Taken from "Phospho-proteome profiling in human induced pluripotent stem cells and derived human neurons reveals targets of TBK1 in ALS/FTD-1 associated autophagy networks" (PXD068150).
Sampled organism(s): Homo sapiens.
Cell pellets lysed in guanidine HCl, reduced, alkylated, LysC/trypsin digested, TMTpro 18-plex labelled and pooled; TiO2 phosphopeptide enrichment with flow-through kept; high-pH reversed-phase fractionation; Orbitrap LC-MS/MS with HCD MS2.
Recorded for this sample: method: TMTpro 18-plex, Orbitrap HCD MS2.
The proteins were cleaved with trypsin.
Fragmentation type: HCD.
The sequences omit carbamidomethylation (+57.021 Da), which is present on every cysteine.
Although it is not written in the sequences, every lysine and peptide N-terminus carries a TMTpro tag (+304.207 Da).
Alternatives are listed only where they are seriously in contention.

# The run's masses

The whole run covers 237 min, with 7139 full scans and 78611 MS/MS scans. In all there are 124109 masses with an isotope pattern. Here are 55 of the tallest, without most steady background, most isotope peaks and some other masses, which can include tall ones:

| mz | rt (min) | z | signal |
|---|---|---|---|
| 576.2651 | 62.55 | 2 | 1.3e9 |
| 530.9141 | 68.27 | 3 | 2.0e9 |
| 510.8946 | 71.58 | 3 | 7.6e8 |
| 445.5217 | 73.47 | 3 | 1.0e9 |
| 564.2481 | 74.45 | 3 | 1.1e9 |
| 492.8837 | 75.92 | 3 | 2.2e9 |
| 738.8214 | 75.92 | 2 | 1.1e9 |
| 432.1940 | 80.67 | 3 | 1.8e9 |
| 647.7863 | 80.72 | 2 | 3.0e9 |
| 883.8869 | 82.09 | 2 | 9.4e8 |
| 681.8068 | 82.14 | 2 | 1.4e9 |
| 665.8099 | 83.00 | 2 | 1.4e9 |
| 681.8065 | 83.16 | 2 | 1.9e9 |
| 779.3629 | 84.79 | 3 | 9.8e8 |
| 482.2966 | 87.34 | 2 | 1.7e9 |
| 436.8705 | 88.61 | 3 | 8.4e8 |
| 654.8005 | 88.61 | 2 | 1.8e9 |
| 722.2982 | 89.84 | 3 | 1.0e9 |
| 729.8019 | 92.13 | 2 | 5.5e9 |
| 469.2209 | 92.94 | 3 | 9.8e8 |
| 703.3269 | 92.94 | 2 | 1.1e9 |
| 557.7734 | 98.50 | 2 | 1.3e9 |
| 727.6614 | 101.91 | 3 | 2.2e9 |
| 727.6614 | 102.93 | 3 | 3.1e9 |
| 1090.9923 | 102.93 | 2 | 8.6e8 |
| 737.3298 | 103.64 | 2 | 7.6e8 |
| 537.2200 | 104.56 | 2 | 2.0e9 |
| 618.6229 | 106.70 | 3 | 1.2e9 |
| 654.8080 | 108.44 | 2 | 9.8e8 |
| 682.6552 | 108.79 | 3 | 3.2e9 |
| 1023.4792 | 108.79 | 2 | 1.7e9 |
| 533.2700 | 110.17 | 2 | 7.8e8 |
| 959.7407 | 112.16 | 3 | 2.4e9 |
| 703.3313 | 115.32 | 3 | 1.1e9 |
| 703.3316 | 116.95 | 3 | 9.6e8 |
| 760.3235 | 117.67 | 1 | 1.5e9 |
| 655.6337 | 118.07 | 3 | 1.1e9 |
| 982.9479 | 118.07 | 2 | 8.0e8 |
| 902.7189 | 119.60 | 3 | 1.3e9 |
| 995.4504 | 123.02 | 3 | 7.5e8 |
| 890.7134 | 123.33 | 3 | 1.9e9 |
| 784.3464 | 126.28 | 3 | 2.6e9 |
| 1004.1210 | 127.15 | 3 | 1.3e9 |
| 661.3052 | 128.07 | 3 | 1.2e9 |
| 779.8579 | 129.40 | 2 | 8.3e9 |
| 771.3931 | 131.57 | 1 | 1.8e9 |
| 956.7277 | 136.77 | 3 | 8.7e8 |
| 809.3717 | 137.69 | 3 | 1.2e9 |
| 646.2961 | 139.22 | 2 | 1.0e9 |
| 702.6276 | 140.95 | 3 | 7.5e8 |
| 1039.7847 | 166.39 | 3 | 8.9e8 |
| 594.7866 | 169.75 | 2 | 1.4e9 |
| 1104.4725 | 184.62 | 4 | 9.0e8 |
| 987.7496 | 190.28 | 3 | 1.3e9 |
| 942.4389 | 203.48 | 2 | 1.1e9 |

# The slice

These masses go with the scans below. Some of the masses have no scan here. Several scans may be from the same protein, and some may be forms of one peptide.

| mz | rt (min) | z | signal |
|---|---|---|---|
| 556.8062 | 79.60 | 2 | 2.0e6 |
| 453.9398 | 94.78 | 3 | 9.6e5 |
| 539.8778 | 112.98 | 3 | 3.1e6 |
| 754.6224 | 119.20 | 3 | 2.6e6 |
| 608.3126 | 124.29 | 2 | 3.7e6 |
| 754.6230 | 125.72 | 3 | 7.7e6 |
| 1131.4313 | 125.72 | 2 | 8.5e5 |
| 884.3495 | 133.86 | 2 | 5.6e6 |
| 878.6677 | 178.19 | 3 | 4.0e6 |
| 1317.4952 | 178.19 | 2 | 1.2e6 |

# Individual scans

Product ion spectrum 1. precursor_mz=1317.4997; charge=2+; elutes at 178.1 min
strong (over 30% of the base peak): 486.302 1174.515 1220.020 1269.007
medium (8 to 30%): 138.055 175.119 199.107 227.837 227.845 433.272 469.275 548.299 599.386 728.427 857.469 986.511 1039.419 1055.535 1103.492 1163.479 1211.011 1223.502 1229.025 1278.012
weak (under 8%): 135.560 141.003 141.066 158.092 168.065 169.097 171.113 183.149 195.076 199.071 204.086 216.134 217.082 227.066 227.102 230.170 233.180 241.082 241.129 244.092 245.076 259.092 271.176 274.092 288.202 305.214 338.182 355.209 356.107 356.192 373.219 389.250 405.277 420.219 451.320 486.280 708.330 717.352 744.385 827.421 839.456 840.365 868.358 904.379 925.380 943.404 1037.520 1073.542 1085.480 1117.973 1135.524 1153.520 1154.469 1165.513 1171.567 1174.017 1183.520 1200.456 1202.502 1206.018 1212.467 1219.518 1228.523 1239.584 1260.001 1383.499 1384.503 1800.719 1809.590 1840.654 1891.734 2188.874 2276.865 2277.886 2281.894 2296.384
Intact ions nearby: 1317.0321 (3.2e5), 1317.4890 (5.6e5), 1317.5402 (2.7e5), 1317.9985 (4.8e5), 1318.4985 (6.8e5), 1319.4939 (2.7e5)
Ion assignments:
288.202  y(2)+
389.250  y(3)+
486.302  y(4)+
599.386  y(5)+
728.427  y(6)+
857.469  y(7)+
986.511  y(8)+
1153.520  y(9)+
433.272  b(1)+
548.299  b(2)+
708.330  b(3)+
868.358  b(4)+
925.380  b(5)+
1039.419  b(6)+
271.176  y(2)-NH3+
469.275  y(4)-NH3+
839.456  y(7)-H2O+
1055.535  y(9)-H3PO4+
1383.499  b(9)-H3PO4+
405.277  a(1)+
840.365  a(4)+
355.209  int. PTR
305.214  tag ion
1384.503  b(9)-H3PO4+ 13C
Match: QDCCGNCS(ph)DS(ph)EEELPTRL - high, 99%

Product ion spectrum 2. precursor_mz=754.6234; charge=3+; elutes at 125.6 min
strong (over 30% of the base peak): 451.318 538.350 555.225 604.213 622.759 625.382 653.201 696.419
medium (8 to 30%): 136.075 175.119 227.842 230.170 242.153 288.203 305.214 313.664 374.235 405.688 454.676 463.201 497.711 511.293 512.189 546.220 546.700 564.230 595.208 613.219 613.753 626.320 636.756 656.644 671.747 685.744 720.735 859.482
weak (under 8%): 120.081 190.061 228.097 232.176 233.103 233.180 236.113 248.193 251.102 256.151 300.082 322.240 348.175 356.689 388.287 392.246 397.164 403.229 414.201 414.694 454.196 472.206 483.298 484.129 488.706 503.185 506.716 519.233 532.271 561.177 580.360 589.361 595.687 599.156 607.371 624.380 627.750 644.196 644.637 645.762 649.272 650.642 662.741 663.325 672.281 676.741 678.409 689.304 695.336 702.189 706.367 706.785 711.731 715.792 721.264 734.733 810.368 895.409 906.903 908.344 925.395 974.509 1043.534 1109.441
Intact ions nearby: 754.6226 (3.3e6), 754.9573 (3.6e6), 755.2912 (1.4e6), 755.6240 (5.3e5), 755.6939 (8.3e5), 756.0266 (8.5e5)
Ion assignments:
451.318  y(1)+
538.350  y(2)+
625.382  y(3)+
696.419  y(4)+
859.482  y(5)+
974.509  y(6)+
561.177  b(6)++
702.189  b(8)++
607.371  y(3)-H2O+
678.409  y(4)-H2O+
1043.534  y(7)-H3PO4+
511.293  b(2)-H3PO4+
256.151  b(2)-H3PO4++
626.320  b(3)-H3PO4+
313.664  b(3)-H3PO4++
397.164  b(4)-H3PO4++
908.344  b(5)-H3PO4+
454.676  b(5)-H3PO4++
512.189  b(6)-H3PO4++
595.687  b(7)-H3PO4++
653.201  b(8)-H3PO4++
734.733  b(9)-H3PO4++
136.075  imm(Y)
305.214  tag ion
Match: S(ph)HDS(ph)DDS(ph)DYASSK - high, 99%

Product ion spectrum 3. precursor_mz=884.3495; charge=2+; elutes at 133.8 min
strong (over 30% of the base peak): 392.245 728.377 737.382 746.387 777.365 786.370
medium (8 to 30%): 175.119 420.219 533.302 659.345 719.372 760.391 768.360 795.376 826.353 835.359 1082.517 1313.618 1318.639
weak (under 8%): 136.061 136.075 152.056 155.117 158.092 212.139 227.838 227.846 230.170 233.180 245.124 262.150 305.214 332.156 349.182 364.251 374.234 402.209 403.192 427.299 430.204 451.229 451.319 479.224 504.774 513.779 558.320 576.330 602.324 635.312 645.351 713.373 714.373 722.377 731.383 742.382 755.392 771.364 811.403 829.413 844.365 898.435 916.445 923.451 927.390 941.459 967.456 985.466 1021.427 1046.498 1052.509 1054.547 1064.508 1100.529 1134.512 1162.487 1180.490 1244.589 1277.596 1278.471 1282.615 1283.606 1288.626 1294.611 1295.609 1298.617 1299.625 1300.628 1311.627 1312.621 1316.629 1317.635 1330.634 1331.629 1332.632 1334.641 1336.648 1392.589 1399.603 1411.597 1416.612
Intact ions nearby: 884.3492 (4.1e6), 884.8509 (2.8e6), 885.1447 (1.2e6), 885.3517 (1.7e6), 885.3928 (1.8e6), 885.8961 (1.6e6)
Ion assignments:
175.119  y(1)+
262.150  y(2)+
349.182  y(3)+
420.219  y(4)+
533.302  y(5)+
392.245  b(1)+
576.330  b(3)+
158.092  y(1)-NH3+
245.124  y(2)-NH3+
332.156  y(3)-NH3+
402.209  y(4)-H2O+
403.192  y(4)-NH3+
602.324  y(6)-H3PO4+
659.345  y(7)-H3PO4+
760.391  y(8)-H3PO4+
927.390  y(9)-H3PO4+
1278.471  y(12)-H3PO4+
558.320  b(3)-H2O+
645.351  b(4)-H3PO4+
364.251  a(1)+
835.359  prec-H3PO4++
305.214  tag ion
Match: SPSS(ph)S(ph)TGS(ph)IASSR - fairly high, 90%

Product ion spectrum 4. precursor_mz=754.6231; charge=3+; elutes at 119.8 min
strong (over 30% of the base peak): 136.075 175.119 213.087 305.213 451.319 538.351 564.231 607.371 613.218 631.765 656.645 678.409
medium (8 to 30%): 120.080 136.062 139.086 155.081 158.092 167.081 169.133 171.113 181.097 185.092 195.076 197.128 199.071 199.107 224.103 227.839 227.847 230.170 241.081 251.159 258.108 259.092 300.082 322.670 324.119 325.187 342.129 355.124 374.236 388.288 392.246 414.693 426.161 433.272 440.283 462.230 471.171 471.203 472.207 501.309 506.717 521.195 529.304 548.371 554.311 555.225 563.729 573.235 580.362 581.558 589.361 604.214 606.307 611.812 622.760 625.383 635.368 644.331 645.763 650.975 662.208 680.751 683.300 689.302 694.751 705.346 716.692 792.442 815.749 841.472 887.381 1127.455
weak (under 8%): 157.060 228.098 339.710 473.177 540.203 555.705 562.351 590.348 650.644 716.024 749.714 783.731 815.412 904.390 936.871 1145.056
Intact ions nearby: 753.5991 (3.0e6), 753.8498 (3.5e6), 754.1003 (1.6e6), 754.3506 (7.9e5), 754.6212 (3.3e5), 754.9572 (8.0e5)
Ion assignments:
451.319  y(1)+
538.351  y(2)+
705.346  y(3)+
392.246  b(1)+
529.304  b(2)+
644.331  b(3)+
322.670  b(3)++
521.195  b(6)++
662.208  b(8)++
607.371  y(3)-H3PO4+
678.409  y(4)-H3PO4+
339.710  y(4)-H3PO4++
841.472  y(5)-H3PO4+
414.693  b(5)-H3PO4++
472.207  b(6)-H3PO4++
555.705  b(7)-H3PO4++
613.218  b(8)-H3PO4++
694.751  b(9)-H3PO4++
501.309  a(2)+
136.075  imm(Y)
305.213  tag ion
Match: SHDS(ph)DDS(ph)DYAS(ph)SK - fairly high, 95%

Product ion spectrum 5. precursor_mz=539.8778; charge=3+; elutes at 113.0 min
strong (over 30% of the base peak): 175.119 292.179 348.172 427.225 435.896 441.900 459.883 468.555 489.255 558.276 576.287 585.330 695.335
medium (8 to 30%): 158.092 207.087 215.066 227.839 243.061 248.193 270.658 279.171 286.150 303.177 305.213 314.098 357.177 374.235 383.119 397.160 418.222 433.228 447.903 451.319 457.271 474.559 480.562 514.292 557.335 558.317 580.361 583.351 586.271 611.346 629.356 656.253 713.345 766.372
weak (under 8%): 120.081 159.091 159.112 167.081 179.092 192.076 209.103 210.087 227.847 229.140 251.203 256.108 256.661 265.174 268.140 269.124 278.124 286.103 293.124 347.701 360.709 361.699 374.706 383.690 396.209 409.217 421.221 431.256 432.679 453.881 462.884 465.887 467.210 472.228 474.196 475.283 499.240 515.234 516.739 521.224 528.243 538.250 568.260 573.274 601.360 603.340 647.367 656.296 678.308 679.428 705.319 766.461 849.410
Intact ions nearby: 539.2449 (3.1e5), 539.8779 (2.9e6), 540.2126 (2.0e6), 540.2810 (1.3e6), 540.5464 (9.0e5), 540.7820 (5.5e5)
Ion assignments:
175.119  y(1)+
303.177  y(2)+
489.255  y(3)+
656.253  y(4)+
397.160  y(5)++
432.679  y(6)++
158.092  y(1)-NH3+
286.150  y(2)-NH3+
472.228  y(3)-NH3+
558.276  y(4)-H3PO4+
695.335  y(5)-H3PO4+
348.172  y(5)-H3PO4++
766.372  y(6)-H3PO4+
383.690  y(6)-H3PO4++
474.196  y(7)-H3PO4++
475.283  b(2)-H3PO4+
656.296  b(3)-H3PO4+
159.091  imm(W)
305.213  tag ion
Match: S(ph)TT(ph)AHS(ph)WQR - medium, 65% / ST(ph)T(ph)AHS(ph)WQR - very low, 25% / S(ph)T(ph)TAHS(ph)WQR - very low, 5%
Too few site-determining ions to place the modification firmly.

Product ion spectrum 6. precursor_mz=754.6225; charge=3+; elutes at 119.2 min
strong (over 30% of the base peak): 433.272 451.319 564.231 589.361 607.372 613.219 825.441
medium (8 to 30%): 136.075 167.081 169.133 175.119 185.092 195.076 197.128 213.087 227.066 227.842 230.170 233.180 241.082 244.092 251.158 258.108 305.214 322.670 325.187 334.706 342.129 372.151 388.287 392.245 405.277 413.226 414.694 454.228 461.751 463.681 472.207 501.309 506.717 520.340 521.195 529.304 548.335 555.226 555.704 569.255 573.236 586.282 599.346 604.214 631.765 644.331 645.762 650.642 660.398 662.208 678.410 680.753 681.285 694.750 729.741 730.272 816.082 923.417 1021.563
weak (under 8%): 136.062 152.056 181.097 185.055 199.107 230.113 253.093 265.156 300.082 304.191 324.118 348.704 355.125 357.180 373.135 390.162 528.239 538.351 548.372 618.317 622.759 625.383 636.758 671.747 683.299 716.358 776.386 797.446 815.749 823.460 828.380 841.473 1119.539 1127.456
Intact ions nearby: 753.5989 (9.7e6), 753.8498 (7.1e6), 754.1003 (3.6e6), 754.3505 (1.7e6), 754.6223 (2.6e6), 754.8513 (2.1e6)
Same precursor as scan 4. A modification may sit on another residue here, which would move the fragments between the two sites. Recurring here: scan 4's b(1)+, b(2)+, b(3)+, b(3)++, b(6)++, b(8)++ and y(1)+.
Ion assignments:
451.319  y(1)+
618.317  y(2)+
776.386  y(4)+
392.245  b(1)+
529.304  b(2)+
265.156  b(2)++
644.331  b(3)+
322.670  b(3)++
463.681  b(5)++
521.195  b(6)++
662.208  b(8)++
520.340  y(2)-H3PO4+
607.372  y(3)-H3PO4+
304.191  y(3)-H3PO4++
678.410  y(4)-H3PO4+
841.473  y(5)-H3PO4+
357.180  b(4)-H3PO4++
828.380  b(5)-H3PO4+
414.694  b(5)-H3PO4++
472.207  b(6)-H3PO4++
555.704  b(7)-H3PO4++
613.219  b(8)-H3PO4++
694.750  b(9)-H3PO4++
730.272  b(10)-H3PO4++
501.309  a(2)+
136.075  imm(Y)
305.214  tag ion
Match: SHDS(ph)DDS(ph)DYASS(ph)K - fairly high, 95% / SHDS(ph)DDS(ph)DYAS(ph)SK - very low, 5%
Too few site-determining ions to place the modification firmly.

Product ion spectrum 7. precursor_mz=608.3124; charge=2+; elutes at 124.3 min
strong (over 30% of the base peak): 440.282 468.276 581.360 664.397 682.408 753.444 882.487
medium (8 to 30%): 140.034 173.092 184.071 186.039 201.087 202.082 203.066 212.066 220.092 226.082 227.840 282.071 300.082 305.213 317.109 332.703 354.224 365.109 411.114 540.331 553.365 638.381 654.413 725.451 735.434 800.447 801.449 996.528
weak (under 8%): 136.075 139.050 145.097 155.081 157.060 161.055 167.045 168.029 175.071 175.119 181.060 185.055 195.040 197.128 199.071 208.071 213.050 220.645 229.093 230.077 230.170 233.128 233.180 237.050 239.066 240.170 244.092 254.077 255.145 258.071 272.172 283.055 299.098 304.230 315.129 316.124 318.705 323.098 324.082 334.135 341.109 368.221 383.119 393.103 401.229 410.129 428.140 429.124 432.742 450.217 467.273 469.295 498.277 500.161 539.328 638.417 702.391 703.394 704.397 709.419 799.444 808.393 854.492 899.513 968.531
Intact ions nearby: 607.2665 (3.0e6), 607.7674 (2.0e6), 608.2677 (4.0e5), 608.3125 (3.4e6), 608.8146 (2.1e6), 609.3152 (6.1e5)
Ion assignments:
220.092  y(2)+
334.135  y(3)+
468.276  b(1)+
581.360  b(2)+
682.408  b(3)+
753.444  b(4)+
882.487  b(5)+
996.528  b(6)+
202.082  y(2)-H2O+
203.066  y(2)-NH3+
316.124  y(3)-H2O+
317.109  y(3)-NH3+
664.397  b(3)-H2O+
735.434  b(4)-H2O+
440.282  a(1)+
553.365  a(2)+
654.413  a(3)+
725.451  a(4)+
854.492  a(5)+
968.531  a(6)+
145.097  int. TA-CO
155.081  int. TA-H2O
173.092  int. TA
201.087  int. AE
226.082  int. EN-H2O
229.093  int. NN
244.092  int. EN
315.129  int. AEN
136.075  imm(Y)
305.213  tag ion
Match: YLTAENNS - high, 98%

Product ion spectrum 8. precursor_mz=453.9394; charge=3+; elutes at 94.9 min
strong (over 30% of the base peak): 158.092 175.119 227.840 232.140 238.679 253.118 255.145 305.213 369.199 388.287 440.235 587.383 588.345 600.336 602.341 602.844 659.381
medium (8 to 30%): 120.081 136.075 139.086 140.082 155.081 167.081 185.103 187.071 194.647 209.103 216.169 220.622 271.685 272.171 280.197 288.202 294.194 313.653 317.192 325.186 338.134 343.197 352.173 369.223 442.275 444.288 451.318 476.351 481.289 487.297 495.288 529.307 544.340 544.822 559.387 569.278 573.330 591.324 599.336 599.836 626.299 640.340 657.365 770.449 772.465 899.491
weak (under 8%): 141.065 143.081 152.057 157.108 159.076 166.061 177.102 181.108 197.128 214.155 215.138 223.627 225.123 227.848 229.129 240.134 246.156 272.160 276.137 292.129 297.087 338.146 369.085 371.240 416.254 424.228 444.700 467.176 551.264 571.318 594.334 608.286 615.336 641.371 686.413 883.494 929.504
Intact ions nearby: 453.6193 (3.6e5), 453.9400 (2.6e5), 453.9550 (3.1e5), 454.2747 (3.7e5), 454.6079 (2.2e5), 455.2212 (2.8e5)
Ion assignments:
175.119  y(1)+
272.171  y(2)+
371.240  y(3)+
442.275  y(4)+
529.307  y(5)+
657.365  y(6)+
770.449  y(7)+
899.491  y(8)+
416.254  b(4)++
495.288  b(6)++
544.822  b(7)++
157.108  y(1)-H2O+
158.092  y(1)-NH3+
255.145  y(2)-NH3+
640.340  y(6)-NH3+
573.330  b(2)-NH3+
686.413  b(3)-NH3+
305.213  tag ion
Match: RELQSAVPR - high, 99%

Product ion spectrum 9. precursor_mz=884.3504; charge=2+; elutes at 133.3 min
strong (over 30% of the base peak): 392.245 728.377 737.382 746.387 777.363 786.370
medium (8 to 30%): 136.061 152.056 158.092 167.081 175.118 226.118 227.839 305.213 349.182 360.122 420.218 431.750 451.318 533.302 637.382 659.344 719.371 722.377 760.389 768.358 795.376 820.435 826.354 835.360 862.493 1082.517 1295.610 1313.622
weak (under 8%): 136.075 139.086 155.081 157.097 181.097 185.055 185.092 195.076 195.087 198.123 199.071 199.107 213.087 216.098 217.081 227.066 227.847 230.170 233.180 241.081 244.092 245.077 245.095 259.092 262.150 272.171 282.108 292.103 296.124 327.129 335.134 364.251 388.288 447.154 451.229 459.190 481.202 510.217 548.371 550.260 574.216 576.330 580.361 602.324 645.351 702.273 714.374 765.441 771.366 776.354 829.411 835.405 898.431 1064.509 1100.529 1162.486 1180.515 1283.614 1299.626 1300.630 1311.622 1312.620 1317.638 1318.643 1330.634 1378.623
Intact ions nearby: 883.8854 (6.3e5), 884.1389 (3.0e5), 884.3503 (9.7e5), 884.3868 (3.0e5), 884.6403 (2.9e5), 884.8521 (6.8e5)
Same precursor as scan 3. Recurring here: scan 3's b(1)+, b(3)+, y(1)+, y(2)+, y(3)+, y(4)+ and y(5)+.
Ion assignments:
175.118  y(1)+
262.150  y(2)+
349.182  y(3)+
420.218  y(4)+
533.302  y(5)+
392.245  b(1)+
576.330  b(3)+
158.092  y(1)-NH3+
602.324  y(6)-H3PO4+
659.344  y(7)-H3PO4+
760.389  y(8)-H3PO4+
645.351  b(4)-H3PO4+
364.251  a(1)+
835.360  prec-H3PO4++
305.213  tag ion
Match: SPSS(ph)S(ph)TGS(ph)IASSR - fairly high, 90%

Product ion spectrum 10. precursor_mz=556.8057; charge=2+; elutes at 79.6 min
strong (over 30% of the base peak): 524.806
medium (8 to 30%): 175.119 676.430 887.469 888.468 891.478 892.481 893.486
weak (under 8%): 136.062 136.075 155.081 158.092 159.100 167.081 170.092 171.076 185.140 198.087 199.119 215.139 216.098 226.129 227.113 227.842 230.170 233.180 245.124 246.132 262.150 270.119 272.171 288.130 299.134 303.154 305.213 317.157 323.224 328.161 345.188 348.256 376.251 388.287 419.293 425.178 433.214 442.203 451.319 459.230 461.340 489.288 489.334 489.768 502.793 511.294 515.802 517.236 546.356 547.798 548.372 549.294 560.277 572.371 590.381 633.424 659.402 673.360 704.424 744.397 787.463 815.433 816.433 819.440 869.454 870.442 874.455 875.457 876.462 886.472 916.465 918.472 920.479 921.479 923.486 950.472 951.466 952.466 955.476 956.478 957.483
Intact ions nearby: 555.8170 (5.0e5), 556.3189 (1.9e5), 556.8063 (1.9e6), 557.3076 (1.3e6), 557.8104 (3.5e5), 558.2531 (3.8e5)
Ion assignments:
175.119  y(1)+
262.150  y(2)+
376.251  b(1)+
489.334  b(2)+
590.381  b(3)+
704.424  b(4)+
158.092  y(1)-NH3+
245.124  y(2)-NH3+
345.188  y(3)-CH4SO+
459.230  y(4)-CH4SO+
560.277  y(5)-CH4SO+
673.360  y(6)-CH4SO+
572.371  b(3)-H2O+
787.463  b(5)-CH4SO+
920.479  b(6)-H2O+
348.256  a(1)+
461.340  a(2)+
676.430  a(4)+
524.806  prec-CH4SO++
547.798  prec-H2O++
305.213  tag ion
Match: ALTNM(ox)SR - high, 99%

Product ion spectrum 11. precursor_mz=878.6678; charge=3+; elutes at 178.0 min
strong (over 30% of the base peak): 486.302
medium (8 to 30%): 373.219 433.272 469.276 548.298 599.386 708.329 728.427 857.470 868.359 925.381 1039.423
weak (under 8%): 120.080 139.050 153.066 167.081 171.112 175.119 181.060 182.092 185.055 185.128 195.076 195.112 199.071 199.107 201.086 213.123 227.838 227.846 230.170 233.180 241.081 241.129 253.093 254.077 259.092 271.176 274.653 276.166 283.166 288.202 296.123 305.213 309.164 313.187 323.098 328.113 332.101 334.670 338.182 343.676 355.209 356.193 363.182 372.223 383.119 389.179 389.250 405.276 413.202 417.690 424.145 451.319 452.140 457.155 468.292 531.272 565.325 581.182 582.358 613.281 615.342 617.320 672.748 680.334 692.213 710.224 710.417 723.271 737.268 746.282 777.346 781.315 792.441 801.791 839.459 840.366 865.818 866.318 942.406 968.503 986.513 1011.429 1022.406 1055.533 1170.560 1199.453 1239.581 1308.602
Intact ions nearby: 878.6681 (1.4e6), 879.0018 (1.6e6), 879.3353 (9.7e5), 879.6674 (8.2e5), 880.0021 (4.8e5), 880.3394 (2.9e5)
The same neutral mass as scan 1, at another charge and at about the same time. Shared peaks include scan 1's b(6)+, y(2)+, y(3)+, y(4)+, y(5)+, y(6)+, y(7)+ and y(8)+.
Ion assignments:
288.202  y(2)+
389.250  y(3)+
486.302  y(4)+
599.386  y(5)+
728.427  y(6)+
857.470  y(7)+
986.513  y(8)+
433.272  b(1)+
548.298  b(2)+
708.329  b(3)+
868.359  b(4)+
925.381  b(5)+
1039.423  b(6)+
1199.453  b(7)+
271.176  y(2)-NH3+
372.223  y(3)-NH3+
468.292  y(4)-H2O+
469.276  y(4)-NH3+
582.358  y(5)-NH3+
710.417  y(6)-H2O+
839.459  y(7)-H2O+
968.503  y(8)-H2O+
1055.533  y(9)-H3PO4+
1170.560  y(10)-H3PO4+
531.272  b(2)-NH3+
405.276  a(1)+
680.334  a(3)+
840.366  a(4)+
1011.429  a(6)+
171.112  int. PT-CO
199.107  int. PT
241.081  int. EE-H2O
259.092  int. EE
332.101  int. CGN
355.209  int. PTR
305.213  tag ion
Match: QDCCGNCS(ph)DS(ph)EEELPTRL - high, 99%

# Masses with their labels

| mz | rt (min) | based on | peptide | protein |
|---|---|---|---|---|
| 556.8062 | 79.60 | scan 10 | ALTNM(ox)SR | POLDIP3 |
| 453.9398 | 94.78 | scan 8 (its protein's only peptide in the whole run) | RELQSAVPR | BYSL (rests on one peptide) |
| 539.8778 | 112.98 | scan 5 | S(ph)TT(ph)AHS(ph)WQR (site uncertain) | GPATCH8 |
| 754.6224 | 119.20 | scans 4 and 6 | SHDS(ph)DDS(ph)DYAS(ph)SK | GPATCH8 |
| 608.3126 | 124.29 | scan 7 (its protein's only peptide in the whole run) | YLTAENNS | LARGE1 (rests on one peptide) |
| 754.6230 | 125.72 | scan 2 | S(ph)HDS(ph)DDS(ph)DYASSK | GPATCH8 |
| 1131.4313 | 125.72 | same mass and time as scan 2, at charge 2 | S(ph)HDS(ph)DDS(ph)DYASSK | GPATCH8 |
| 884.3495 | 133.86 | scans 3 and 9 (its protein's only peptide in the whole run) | SPSS(ph)S(ph)TGS(ph)IASSR | ADAM22 (rests on one peptide) |
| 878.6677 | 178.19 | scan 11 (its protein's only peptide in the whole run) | QDCCGNCS(ph)DS(ph)EEELPTRL | GRK6 (rests on one peptide) |
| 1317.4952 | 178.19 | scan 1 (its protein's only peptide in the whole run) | QDCCGNCS(ph)DS(ph)EEELPTRL | GRK6 (rests on one peptide) |

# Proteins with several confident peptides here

- Scans 2, 4, 5 and 6: 2 peptides of G patch domain-containing protein 8 (GPATCH8, Q9UKJ3). These scans cover residues 908-920 and 976-984 of its 1502 residues.